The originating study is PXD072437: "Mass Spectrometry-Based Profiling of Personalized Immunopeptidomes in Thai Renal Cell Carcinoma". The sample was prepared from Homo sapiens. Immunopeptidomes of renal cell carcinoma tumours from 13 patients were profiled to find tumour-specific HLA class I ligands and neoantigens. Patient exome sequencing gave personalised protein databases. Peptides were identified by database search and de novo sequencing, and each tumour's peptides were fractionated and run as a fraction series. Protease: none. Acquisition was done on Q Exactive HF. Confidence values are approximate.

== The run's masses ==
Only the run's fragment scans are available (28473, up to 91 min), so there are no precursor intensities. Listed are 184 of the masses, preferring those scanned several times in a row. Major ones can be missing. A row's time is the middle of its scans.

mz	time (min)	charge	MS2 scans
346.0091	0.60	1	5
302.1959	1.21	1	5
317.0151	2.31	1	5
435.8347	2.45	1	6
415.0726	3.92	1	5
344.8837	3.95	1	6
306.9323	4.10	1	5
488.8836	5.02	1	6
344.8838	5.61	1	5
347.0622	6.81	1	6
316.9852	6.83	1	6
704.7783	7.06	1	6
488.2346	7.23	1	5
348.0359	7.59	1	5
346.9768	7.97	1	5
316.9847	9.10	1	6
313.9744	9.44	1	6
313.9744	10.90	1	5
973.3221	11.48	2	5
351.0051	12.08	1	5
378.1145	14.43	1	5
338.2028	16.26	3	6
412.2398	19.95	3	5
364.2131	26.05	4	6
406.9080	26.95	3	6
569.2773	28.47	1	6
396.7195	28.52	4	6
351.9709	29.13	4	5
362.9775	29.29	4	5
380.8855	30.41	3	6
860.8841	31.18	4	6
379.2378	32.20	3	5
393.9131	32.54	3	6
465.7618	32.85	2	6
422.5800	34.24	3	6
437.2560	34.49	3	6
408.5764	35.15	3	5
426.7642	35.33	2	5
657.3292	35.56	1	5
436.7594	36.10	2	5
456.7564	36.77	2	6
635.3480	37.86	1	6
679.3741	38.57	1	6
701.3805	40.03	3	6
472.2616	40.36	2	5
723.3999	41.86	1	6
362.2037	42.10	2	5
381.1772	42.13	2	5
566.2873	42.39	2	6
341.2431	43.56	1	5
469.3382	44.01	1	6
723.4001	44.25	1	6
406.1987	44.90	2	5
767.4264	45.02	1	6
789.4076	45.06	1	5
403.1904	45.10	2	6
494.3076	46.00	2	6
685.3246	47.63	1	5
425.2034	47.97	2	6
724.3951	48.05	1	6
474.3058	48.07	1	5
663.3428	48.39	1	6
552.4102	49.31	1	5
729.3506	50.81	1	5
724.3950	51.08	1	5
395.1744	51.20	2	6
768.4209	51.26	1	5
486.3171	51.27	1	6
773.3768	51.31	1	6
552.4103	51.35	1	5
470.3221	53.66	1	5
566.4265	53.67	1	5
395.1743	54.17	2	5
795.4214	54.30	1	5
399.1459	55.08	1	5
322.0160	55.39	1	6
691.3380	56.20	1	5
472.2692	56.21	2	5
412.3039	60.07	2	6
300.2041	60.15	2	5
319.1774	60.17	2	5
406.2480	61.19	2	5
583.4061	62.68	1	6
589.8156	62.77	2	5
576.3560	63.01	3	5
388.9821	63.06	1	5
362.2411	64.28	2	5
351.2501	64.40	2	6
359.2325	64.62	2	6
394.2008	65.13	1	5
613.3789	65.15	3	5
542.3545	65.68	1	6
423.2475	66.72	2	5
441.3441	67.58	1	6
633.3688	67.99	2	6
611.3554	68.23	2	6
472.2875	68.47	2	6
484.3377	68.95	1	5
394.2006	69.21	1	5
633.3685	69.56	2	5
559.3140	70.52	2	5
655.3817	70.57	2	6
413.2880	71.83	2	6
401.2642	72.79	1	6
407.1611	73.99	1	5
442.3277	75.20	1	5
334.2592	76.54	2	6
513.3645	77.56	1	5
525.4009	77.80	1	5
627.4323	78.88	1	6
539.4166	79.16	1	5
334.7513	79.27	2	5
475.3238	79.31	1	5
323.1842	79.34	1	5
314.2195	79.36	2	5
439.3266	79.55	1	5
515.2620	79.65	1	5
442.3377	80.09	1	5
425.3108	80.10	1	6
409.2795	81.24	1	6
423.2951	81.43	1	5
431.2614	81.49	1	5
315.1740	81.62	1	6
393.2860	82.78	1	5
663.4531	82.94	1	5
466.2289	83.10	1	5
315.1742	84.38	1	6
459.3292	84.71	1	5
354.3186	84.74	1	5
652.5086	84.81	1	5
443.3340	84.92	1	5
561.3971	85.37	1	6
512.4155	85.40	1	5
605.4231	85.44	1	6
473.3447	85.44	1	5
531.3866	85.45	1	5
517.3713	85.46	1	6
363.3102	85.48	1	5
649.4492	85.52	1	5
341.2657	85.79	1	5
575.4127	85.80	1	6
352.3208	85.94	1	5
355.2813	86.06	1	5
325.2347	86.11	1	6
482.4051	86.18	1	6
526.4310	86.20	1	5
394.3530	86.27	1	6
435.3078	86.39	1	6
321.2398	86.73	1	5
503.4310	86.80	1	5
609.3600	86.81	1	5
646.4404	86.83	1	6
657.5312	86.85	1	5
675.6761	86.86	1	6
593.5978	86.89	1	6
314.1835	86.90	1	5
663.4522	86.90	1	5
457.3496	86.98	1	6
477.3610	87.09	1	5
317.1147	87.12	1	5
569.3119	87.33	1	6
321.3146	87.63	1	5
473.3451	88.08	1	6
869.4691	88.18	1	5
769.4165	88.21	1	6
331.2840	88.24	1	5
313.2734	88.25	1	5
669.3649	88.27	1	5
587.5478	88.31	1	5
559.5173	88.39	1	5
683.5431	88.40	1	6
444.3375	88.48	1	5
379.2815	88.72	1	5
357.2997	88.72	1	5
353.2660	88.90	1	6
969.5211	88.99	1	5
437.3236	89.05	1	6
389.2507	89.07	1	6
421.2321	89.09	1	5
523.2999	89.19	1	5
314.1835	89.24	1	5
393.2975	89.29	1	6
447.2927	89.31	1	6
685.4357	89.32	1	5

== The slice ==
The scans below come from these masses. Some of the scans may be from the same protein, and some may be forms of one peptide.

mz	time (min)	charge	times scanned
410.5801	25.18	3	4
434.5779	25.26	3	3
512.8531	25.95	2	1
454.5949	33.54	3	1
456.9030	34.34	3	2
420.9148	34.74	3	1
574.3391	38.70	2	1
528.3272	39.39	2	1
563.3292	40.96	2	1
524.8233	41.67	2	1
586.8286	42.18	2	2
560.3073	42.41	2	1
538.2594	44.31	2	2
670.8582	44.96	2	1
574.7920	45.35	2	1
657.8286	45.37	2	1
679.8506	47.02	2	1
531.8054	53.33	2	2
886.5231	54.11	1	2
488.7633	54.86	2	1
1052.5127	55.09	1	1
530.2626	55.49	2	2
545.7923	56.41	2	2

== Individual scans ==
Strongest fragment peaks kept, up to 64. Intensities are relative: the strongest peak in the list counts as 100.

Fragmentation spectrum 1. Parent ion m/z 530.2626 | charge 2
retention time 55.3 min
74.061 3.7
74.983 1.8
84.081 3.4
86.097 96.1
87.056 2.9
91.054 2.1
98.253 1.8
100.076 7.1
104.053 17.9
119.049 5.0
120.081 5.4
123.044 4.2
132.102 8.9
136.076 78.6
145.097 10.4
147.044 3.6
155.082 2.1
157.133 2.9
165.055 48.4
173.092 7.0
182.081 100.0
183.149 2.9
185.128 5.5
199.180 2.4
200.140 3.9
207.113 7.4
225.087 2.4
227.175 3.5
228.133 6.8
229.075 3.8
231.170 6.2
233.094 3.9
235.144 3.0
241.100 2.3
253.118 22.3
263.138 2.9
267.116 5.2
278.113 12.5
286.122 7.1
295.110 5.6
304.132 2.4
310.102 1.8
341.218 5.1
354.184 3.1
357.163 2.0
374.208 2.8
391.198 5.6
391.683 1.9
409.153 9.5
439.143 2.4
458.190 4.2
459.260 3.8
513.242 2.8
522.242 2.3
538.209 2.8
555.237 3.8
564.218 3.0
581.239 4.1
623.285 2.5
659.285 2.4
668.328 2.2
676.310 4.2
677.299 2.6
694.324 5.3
Peak annotations:
74.061 → imm. T
86.097 → imm. L/I
87.056 → imm. N
104.053 → imm. M
136.076 → imm. Y
145.097 → a(2)+
155.082 → b(2)-H2O+
157.133 → int LA-CO
173.092 → b(2)+
182.081 → y(1)+
185.128 → int LA
199.180 → int LL-CO
200.140 → int NL-CO
227.175 → int LL
228.133 → int NL
233.094 → int TM
253.118 → y(2)+
267.116 → int MY-CO
278.113 → int YN
286.122 → b(3)-H2O+
295.110 → int MY
304.132 → b(3)+
341.218 → int NLL
391.198 → int YNL
409.153 → int MYN
564.218 → b(5)-NH3+
581.239 → b(5)+
676.310 → b(6)-H2O+
677.299 → b(6)-NH3+
694.324 → b(6)+
Proposed peptide: ATMYNLLAY
Chance of being right: 0.99
Not ruled out: none

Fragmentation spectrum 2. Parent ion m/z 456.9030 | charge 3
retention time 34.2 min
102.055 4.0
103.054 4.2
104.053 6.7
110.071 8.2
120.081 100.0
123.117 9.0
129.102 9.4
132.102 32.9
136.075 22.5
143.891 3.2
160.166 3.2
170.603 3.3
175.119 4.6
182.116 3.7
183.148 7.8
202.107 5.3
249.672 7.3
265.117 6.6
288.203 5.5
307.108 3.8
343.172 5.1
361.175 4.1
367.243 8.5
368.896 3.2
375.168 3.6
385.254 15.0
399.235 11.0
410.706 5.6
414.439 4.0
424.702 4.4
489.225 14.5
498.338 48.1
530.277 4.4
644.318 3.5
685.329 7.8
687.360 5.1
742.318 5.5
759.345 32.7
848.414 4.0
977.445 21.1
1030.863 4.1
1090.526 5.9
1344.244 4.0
Peak annotations:
102.055 → imm. E
110.071 → imm. H
120.081 → imm. F
132.102 → y(1)+
136.075 → imm. Y
265.117 → a(2)+
375.168 → b(5)++
424.702 → b(6)++
489.225 → b(7)++
530.277 → y(8)-NH3++
848.414 → b(6)+
977.445 → b(7)+
1090.526 → b(8)+
Proposed peptide: YEHRYVELFL
Chance of being right: 0.99
Not ruled out: none

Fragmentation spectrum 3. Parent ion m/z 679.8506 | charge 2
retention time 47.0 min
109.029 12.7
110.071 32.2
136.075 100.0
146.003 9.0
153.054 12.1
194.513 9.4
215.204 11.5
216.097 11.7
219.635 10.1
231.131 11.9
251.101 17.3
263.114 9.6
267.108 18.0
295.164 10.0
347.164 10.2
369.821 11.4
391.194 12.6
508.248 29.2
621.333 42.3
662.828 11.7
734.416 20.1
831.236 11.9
Peak annotations:
110.071 → imm. H
136.075 → imm. Y
216.097 → int NT
267.108 → b(2)+
295.164 → y(2)+
508.248 → b(4)+
621.333 → b(5)+
734.416 → b(6)+
Proposed peptide: HELQLLNTDYL
Chance of being right: 0.99
Not ruled out: none

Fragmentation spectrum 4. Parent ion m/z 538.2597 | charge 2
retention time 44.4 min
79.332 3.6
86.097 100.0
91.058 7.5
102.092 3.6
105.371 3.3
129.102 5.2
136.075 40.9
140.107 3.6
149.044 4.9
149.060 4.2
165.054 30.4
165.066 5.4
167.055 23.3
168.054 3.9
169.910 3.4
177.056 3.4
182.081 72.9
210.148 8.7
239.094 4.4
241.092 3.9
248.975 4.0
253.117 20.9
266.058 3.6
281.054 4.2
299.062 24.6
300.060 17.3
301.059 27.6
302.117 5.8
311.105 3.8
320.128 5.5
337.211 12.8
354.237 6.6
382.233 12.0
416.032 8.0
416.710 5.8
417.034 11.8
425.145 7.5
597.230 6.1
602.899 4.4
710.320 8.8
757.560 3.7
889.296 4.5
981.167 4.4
Relative to scan 1, the neutral mass is about 15.99 Da heavier. The peaks in common include that scan's y(1)+ and y(2)+. Moved by the same mass: scan 1's b(3)+ to 320.128, b(5)+ to 597.230, b(6)+ to 710.320.
Peak annotations:
86.097 → imm. L/I
136.075 → imm. Y
182.081 → y(1)+
253.117 → y(2)+
302.117 → b(3)-H2O+
311.105 → int M(ox)Y
320.128 → b(3)+
425.145 → int M(ox)YN
597.230 → b(5)+
710.320 → b(6)+
Proposed peptide: ATM(ox)YNLLAY
Chance of being right: 0.99
Not ruled out: none

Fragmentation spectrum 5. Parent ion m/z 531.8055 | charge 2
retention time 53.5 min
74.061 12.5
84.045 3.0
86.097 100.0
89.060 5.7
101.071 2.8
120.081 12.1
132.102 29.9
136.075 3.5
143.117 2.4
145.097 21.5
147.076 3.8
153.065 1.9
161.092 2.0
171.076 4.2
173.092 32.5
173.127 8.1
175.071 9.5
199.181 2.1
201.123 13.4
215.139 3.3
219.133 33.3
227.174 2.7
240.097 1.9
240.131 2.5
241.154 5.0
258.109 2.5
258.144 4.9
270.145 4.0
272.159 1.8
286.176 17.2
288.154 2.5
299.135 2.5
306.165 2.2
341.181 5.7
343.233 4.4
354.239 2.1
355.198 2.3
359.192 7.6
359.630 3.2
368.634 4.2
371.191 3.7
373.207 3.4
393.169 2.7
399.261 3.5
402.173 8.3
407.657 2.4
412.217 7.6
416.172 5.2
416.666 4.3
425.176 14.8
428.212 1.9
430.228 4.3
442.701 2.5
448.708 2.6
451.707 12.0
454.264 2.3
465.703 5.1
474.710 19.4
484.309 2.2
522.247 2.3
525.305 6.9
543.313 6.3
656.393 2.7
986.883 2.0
Peak annotations:
74.061 → a(1)+
86.097 → imm. L/I
132.102 → y(1)+
145.097 → a(2)+
147.076 → int SS-CO
173.092 → b(2)+
175.071 → int SS
199.181 → int IL-CO
201.123 → y(2)-H2O+
215.139 → int IT
219.133 → y(2)+
227.174 → int IL
258.144 → int LSG
272.159 → int GIT
286.176 → b(3)+
288.154 → y(3)-H2O+
306.165 → y(3)+
359.192 → int SGIT
399.261 → b(4)+
525.305 → b(6)-H2O+
543.313 → b(6)+
656.393 → b(7)+
Proposed peptide: TAILSGITSSL
Chance of being right: 0.99
Not ruled out: none

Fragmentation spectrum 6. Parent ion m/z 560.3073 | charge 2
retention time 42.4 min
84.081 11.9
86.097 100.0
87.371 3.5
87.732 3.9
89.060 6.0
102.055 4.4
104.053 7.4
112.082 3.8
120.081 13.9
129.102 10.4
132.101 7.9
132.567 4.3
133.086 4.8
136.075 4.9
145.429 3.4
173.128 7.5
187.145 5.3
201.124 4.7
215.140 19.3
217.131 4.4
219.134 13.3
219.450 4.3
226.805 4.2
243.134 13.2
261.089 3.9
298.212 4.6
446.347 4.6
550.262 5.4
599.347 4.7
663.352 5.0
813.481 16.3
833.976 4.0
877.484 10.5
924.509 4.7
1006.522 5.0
Peak annotations:
86.097 → imm. L/I
102.055 → imm. E
104.053 → imm. M
132.101 → y(1)+
215.140 → a(2)+
243.134 → b(2)+
550.262 → y(4)+
599.347 → y(5)-CH4SO+
663.352 → y(5)+
813.481 → y(7)-CH4SO+
877.484 → y(7)+
924.509 → b(8)-CH4SO+
1006.522 → y(8)+
Proposed peptide: IETLIRDM(ox)L
Chance of being right: 0.70
Not ruled out: LETILRM(ox)LD, 0.30

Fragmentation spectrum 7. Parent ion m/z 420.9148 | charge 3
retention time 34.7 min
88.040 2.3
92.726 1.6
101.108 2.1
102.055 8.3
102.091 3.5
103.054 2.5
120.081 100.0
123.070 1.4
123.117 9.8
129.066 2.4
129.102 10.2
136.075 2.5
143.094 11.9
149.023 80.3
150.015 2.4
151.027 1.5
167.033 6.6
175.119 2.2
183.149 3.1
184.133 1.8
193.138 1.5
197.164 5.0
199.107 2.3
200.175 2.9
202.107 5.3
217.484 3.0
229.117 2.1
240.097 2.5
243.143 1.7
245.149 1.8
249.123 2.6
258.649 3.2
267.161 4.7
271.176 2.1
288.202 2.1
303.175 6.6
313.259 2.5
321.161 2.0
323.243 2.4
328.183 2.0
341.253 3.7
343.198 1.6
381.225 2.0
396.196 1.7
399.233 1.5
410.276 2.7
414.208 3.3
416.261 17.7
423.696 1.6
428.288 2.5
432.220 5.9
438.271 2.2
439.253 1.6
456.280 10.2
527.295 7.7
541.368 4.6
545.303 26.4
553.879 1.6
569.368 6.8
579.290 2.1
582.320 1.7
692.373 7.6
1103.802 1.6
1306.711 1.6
Peak annotations:
88.040 → imm. D
101.108 → a(1)+
102.055 → imm. E
120.081 → imm. F
200.175 → a(2)+
229.117 → int LD
271.176 → y(2)-NH3+
288.202 → y(2)+
313.259 → a(3)+
323.243 → b(3)-H2O+
341.253 → b(3)+
396.196 → int EQR-H2O
399.233 → y(3)-NH3+
414.208 → int EQR
416.261 → y(3)+
428.288 → a(4)+
438.271 → b(4)-H2O+
439.253 → b(4)-NH3+
456.280 → b(4)+
527.295 → y(4)-H2O+
541.368 → a(5)+
545.303 → y(4)+
569.368 → b(5)+
692.373 → y(5)+
Proposed peptide: KVLDIFEQRL
Chance of being right: 0.99
Not ruled out: none

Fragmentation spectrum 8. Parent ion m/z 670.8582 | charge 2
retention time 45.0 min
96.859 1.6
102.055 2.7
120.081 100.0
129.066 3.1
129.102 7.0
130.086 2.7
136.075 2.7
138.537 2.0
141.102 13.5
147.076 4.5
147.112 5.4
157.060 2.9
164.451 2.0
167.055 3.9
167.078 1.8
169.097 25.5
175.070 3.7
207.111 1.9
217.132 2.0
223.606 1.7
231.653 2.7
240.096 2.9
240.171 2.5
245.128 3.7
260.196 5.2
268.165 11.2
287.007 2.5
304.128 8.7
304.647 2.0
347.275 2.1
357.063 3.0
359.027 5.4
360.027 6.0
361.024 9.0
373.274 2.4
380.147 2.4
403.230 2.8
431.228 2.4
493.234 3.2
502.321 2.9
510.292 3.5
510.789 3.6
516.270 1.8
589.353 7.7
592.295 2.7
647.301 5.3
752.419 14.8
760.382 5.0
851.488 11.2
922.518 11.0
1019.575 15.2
Peak annotations:
102.055 → imm. E
120.081 → imm. F
129.102 → y(1)-H2O+
130.086 → y(1)-NH3+
136.075 → imm. Y
141.102 → int PA-CO
147.076 → a(2)+
147.112 → y(1)+
157.060 → b(2)-H2O+
169.097 → int PA
175.070 → b(2)+
217.132 → int FP-CO
245.128 → int FP
260.196 → y(2)+
268.165 → int PAV
304.128 → b(3)-H2O+
373.274 → y(3)+
380.147 → int YSE
431.228 → int PAVY
502.321 → y(4)+
510.292 → y(9)++
510.789 → y(9)++ iso1
589.353 → y(5)+
647.301 → int PAVYSE
752.419 → y(6)+
851.488 → y(7)+
922.518 → y(8)+
1019.575 → y(9)+
Proposed peptide: SSFPAVYSELLK
Chance of being right: 0.99
Not ruled out: none

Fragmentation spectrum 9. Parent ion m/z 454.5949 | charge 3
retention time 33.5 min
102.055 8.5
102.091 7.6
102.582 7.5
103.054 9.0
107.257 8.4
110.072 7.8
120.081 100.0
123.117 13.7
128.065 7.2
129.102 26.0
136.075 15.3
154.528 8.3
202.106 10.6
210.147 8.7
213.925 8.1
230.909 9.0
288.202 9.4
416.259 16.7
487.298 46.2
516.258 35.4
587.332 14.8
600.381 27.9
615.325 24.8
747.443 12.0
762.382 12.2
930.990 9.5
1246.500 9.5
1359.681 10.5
Peak annotations:
102.055 → imm. E
120.081 → b(2)-NH3++
288.202 → y(2)+
416.259 → y(3)+
487.298 → y(4)+
516.258 → b(4)+
587.332 → a(5)+
600.381 → y(5)+
615.325 → b(5)+
747.443 → y(6)+
Proposed peptide: RVMEVFLAQLR
Chance of being right: 0.99
Not ruled out: none

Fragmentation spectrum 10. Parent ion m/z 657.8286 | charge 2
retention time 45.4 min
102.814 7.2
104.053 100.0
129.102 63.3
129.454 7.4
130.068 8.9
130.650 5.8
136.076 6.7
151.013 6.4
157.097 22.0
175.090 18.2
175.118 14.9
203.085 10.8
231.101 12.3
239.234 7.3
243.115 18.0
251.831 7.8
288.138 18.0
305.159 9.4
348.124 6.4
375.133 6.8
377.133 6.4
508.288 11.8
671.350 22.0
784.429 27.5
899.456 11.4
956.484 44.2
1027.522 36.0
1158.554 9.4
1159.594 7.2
Peak annotations:
104.053 → imm. M
129.102 → a(2)+
136.076 → imm. Y
157.097 → b(2)+
175.090 → int MA-CO
175.118 → y(1)+
203.085 → int MA
288.138 → b(3)+
305.159 → y(2)-NH3+
375.133 → int MAGD
508.288 → y(4)+
671.350 → y(5)+
784.429 → y(6)+
899.456 → y(7)+
956.484 → y(8)+
1027.522 → y(9)+
1158.554 → y(10)+
Proposed peptide: GVMAGDIYSVFR
Chance of being right: 0.99
Not ruled out: none

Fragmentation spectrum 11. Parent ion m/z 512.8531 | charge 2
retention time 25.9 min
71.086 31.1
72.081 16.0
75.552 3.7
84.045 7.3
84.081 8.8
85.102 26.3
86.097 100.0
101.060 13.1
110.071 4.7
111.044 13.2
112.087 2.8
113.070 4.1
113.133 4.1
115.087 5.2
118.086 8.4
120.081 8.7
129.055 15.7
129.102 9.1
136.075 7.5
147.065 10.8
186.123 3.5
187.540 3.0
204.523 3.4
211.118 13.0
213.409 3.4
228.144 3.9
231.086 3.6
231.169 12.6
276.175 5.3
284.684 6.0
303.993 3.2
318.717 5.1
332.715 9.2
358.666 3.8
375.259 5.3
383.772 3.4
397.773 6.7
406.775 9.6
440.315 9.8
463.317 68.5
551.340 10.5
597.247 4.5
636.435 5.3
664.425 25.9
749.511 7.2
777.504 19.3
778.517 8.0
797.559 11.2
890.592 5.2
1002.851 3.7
Peak annotations:
72.081 → imm. V
86.097 → imm. L/I
112.087 → imm. R-NH3
118.086 → y(1)+
211.118 → b(2)-NH3+
228.144 → b(2)+
231.169 → y(2)+
276.175 → b(5)-NH3++
284.684 → b(5)++
332.715 → b(6)-NH3++
397.773 → b(7)++
551.340 → b(5)-NH3+
664.425 → b(6)-NH3+
777.504 → b(7)-NH3+
797.559 → y(7)+
890.592 → b(8)-NH3+
Proposed peptide: ARALRLLLV
Chance of being right: 0.80
Not ruled out: anything else, 0.20

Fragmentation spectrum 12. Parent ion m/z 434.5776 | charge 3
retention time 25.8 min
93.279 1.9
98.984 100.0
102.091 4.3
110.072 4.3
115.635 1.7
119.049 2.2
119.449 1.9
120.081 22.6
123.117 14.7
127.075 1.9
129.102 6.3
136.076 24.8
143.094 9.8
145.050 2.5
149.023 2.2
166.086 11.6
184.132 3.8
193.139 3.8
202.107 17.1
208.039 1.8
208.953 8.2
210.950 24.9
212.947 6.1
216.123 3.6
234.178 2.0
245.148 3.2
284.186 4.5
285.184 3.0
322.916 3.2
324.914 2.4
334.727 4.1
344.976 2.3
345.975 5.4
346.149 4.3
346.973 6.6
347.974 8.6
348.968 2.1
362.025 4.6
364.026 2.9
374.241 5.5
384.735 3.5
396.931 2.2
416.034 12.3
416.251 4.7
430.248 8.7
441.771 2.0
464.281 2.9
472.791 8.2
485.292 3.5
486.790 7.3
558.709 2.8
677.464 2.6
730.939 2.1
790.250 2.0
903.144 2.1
Peak annotations: no assignments
Proposed peptide: no peptide assigned

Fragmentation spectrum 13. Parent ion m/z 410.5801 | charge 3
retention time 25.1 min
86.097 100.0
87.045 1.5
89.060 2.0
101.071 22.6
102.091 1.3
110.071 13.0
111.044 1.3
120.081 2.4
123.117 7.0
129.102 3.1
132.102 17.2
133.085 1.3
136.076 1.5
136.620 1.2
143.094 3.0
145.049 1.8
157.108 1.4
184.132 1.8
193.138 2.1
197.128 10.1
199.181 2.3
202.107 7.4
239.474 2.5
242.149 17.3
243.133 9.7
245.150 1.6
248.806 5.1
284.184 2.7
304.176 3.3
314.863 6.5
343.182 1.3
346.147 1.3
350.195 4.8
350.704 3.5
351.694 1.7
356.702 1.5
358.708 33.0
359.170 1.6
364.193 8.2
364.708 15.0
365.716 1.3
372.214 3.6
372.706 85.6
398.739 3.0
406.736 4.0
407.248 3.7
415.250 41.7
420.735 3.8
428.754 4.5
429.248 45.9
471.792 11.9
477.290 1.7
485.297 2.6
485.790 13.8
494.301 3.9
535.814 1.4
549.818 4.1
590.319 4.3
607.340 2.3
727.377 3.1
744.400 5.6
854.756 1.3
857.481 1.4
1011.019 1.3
Peak annotations:
86.097 → imm. L/I
101.071 → imm. Q
110.071 → imm. H
120.081 → imm. F
132.102 → y(1)+
157.108 → b(2)++
242.149 → y(2)-H2O+
243.133 → y(2)-NH3+
304.176 → b(4)++
364.193 → b(5)-NH3++
372.706 → b(5)++
420.735 → b(6)-NH3++
429.248 → b(6)++
485.790 → b(7)++
549.818 → b(8)++
590.319 → b(4)-NH3+
607.340 → b(4)+
727.377 → b(5)-NH3+
744.400 → b(5)+
857.481 → b(6)+
Proposed peptide: RRFFHLIQL
Chance of being right: 0.99
Not ruled out: none

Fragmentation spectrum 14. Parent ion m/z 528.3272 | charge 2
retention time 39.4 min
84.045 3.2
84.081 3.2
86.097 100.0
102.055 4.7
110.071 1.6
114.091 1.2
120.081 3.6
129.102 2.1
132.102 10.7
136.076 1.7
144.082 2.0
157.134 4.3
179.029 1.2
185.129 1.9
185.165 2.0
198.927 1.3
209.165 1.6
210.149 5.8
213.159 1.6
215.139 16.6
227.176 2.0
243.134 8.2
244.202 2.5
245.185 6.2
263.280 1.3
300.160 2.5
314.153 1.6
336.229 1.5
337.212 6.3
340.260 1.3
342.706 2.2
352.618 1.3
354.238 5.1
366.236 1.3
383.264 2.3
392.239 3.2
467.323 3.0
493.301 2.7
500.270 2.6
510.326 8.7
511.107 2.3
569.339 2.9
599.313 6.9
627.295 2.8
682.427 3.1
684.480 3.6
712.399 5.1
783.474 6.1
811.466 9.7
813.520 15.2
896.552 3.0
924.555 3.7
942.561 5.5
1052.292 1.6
Peak annotations:
84.045 → imm. E-H2O
86.097 → imm. L/I
102.055 → imm. E
114.091 → y(1)-H2O+
132.102 → y(1)+
185.165 → int LV-CO
213.159 → int LV
215.139 → a(2)+
227.176 → y(2)-H2O+
243.134 → b(2)+
245.185 → y(2)+
300.160 → b(5)++
599.313 → b(5)+
684.480 → y(6)+
712.399 → b(6)+
783.474 → a(7)+
811.466 → b(7)+
813.520 → y(7)+
896.552 → a(8)+
924.555 → b(8)+
942.561 → y(8)+
Proposed peptide: LEEARLVLL
Chance of being right: 0.99
Not ruled out: none

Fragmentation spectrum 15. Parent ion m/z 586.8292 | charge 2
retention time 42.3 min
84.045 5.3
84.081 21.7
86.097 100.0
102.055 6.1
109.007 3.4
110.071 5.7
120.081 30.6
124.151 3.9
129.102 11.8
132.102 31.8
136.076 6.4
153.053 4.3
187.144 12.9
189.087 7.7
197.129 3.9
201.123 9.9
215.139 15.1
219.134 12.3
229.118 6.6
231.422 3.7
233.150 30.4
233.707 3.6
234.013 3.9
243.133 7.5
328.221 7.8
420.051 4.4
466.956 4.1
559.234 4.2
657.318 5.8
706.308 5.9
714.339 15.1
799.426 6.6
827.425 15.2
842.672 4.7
Peak annotations:
84.045 → imm. E-H2O
84.081 → imm. K-NH3
86.097 → imm. L/I
102.055 → imm. E
132.102 → y(1)+
215.139 → y(2)-H2O+
233.150 → y(2)+
328.221 → y(3)-H2O+
657.318 → b(6)+
714.339 → b(7)+
799.426 → a(8)+
827.425 → b(8)+
Proposed peptide: KEDNGIGILTL
Chance of being right: 0.99
Not ruled out: none

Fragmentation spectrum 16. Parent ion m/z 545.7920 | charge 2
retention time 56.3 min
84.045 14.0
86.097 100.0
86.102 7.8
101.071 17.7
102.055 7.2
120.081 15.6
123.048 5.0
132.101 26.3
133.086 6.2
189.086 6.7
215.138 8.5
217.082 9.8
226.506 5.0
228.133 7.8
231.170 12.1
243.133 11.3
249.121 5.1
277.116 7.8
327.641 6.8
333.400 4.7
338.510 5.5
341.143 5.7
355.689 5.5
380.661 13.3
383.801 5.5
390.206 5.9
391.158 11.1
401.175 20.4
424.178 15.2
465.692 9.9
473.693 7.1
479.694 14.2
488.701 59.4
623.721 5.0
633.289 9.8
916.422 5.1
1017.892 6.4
Peak annotations:
84.045 → imm. E-H2O
86.097 → imm. L/I
101.071 → imm. Q
102.055 → imm. E
120.081 → imm. F
132.101 → y(1)+
215.138 → a(2)+
231.170 → y(2)+
243.133 → b(2)+
390.206 → b(3)+
391.158 → int FEN
633.289 → b(5)+
Proposed peptide: LEFENVQVL
Chance of being right: 0.98
Not ruled out: none

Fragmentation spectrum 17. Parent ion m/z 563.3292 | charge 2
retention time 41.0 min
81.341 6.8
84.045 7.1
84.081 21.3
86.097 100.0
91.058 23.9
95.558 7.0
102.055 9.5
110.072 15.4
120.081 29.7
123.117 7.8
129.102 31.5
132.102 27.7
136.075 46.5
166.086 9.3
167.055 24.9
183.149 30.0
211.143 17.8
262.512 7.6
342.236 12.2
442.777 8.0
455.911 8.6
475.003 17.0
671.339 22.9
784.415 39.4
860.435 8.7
Peak annotations:
84.045 → imm. E-H2O
84.081 → imm. K-NH3
86.097 → imm. L/I
102.055 → imm. E
132.102 → y(1)+
342.236 → y(3)+
671.339 → b(6)+
784.415 → b(7)+
Proposed peptide: KENGELLPIL
Chance of being right: 0.80
Not ruled out: anything else, 0.20

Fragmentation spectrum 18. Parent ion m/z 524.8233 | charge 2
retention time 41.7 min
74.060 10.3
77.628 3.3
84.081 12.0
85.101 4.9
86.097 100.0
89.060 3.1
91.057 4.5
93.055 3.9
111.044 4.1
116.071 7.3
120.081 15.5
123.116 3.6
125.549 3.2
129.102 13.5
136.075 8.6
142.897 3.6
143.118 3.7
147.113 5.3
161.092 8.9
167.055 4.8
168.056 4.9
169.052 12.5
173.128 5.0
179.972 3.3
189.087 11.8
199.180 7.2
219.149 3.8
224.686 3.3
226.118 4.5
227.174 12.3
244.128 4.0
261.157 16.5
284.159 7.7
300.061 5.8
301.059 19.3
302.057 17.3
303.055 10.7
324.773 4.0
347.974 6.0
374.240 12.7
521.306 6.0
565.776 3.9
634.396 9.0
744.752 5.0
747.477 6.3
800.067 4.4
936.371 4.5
Peak annotations:
74.060 → a(1)+
84.081 → imm. K-NH3
86.097 → imm. L/I
120.081 → imm. F
129.102 → y(1)-H2O+
147.113 → y(1)+
161.092 → a(2)+
189.087 → b(2)+
199.180 → int II-CO
227.174 → int II
244.128 → y(2)-NH3+
261.157 → y(2)+
284.159 → b(3)-H2O+
374.240 → y(3)+
521.306 → y(4)+
634.396 → y(5)+
747.477 → y(6)+
Proposed peptide: TSIILFLNK
Chance of being right: 0.65
Not ruled out: TSLILFLNK, 0.35

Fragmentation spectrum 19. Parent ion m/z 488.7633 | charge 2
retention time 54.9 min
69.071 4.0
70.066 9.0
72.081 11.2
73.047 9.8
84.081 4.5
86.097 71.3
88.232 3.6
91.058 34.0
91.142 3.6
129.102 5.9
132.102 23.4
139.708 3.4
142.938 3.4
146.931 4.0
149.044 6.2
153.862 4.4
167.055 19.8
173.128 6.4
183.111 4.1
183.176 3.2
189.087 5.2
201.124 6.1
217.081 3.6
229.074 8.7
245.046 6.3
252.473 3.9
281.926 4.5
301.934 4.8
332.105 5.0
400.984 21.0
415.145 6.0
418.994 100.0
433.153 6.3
Peak annotations:
72.081 → imm. V
86.097 → imm. L/I
132.102 → y(1)+
189.087 → a(2)+
217.081 → b(2)+
332.105 → b(3)+
415.145 → b(4)-H2O+
433.153 → b(4)+
Proposed peptide: SEDTVISIL
Chance of being right: 0.90
Not ruled out: none

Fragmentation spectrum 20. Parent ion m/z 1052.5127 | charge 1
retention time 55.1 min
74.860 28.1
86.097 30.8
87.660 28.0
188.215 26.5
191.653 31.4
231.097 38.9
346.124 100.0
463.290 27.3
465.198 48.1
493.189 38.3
Peak annotations:
86.097 → imm. L/I
231.097 → b(2)+
346.124 → b(3)+
465.198 → a(4)+
493.189 → b(4)+
Proposed peptide: TEDFIVESL
Chance of being right: 0.90
Not ruled out: none

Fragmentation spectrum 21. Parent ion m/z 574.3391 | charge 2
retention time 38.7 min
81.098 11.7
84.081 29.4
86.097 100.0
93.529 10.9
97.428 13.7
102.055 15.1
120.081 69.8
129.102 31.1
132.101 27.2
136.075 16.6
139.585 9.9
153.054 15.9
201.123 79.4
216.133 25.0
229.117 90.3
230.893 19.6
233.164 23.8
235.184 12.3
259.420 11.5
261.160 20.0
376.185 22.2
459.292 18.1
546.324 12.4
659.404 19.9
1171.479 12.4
Peak annotations:
84.081 → imm. K-NH3
86.097 → imm. L/I
102.055 → imm. E
120.081 → imm. F
132.101 → y(1)+
201.123 → a(2)+
216.133 → int SK
229.117 → b(2)+
233.164 → int FL-CO
261.160 → int FL
376.185 → b(3)+
459.292 → y(5)+
546.324 → y(6)+
659.404 → y(7)+
Proposed peptide: VEFLLSKGAAL
Chance of being right: 0.99
Not ruled out: none

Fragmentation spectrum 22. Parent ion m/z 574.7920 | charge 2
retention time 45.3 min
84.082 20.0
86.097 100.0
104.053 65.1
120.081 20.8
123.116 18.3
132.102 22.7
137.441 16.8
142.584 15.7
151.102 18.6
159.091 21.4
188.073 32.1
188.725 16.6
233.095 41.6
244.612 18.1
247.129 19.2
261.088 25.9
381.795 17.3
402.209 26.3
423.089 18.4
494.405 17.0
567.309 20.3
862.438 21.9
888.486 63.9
Peak annotations:
86.097 → imm. L/I
104.053 → imm. M
132.102 → y(1)+
159.091 → imm. W
233.095 → a(2)+
247.129 → y(2)+
261.088 → b(2)+
888.486 → y(7)+
Proposed peptide: MEWLRSVDL
Chance of being right: 0.90
Not ruled out: none

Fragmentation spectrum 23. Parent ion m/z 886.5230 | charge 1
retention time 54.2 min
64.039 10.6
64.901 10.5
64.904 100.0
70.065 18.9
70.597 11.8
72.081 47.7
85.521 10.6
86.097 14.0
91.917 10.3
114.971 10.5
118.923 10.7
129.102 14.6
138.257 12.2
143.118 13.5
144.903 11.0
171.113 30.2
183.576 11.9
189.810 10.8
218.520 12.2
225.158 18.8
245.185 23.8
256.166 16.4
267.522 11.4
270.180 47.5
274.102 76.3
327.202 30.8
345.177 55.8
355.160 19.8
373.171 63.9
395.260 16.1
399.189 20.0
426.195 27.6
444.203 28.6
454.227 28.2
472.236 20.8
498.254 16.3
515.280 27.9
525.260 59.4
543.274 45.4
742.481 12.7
Peak annotations:
72.081 → imm. V
86.097 → imm. L/I
245.185 → y(2)+
256.166 → int GVV
270.180 → int VVA
274.102 → b(3)+
327.202 → int GVVA
345.177 → a(4)+
355.160 → b(4)-H2O+
373.171 → b(4)+
454.227 → b(5)-H2O+
472.236 → b(5)+
515.280 → a(6)+
525.260 → b(6)-H2O+
543.274 → b(6)+
Proposed peptide: SEGVVAVLL
Chance of being right: 0.95
Not ruled out: none

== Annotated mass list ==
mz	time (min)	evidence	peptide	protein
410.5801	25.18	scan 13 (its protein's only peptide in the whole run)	RRFFHLIQL	DOCK9 (rests on one peptide)
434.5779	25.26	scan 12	no label	-
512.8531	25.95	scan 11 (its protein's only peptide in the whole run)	ARALRLLLV (uncertain)	TRIL, if the peptide is right (rests on one peptide)
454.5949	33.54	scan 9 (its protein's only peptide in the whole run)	RVMEVFLAQLR	PIGS (rests on one peptide)
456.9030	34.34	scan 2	YEHRYVELFL	HNRNPH1
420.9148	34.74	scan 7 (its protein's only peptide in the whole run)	KVLDIFEQRL	ARHGEF40 (rests on one peptide)
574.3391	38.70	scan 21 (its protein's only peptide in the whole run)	VEFLLSKGAAL	TANC1 (rests on one peptide)
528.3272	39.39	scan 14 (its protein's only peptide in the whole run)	LEEARLVLL	GATAD2B (rests on one peptide)
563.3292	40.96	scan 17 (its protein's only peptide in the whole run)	KENGELLPIL (uncertain)	GLRX3, if the peptide is right (rests on one peptide)
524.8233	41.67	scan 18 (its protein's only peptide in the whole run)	TSIILFLNK (I or L uncertain)	GNAI2 (or a close relative) (rests on one peptide)
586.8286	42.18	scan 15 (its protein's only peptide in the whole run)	KEDNGIGILTL	ECHDC1 (rests on one peptide)
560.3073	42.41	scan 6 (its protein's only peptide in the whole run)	IETLIRDM(ox)L (uncertain)	NR2F2 (or a close relative), if the peptide is right (rests on one peptide)
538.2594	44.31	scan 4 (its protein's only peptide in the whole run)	ATM(ox)YNLLAY	IFIT3 (rests on one peptide)
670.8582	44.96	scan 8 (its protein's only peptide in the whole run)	SSFPAVYSELLK	DOCK4 (rests on one peptide)
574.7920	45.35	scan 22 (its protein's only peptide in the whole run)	MEWLRSVDL	PPFIBP1 (or a close relative) (rests on one peptide)
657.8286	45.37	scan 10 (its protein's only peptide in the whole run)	GVMAGDIYSVFR	PLIN2 (rests on one peptide)
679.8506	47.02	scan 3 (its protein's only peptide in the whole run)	HELQLLNTDYL	PCM1 (rests on one peptide)
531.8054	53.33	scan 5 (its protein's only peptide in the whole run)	TAILSGITSSL	AQP1 (rests on one peptide)
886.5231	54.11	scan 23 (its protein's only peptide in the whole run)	SEGVVAVLL	FASN (rests on one peptide)
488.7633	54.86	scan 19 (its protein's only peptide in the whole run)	SEDTVISIL	CTNND1 (rests on one peptide)
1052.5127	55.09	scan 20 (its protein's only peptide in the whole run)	TEDFIVESL	SSR1 (rests on one peptide)
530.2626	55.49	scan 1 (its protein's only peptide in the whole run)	ATMYNLLAY	IFIT3 (rests on one peptide)
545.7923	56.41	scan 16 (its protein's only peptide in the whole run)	LEFENVQVL	HNF4A (rests on one peptide)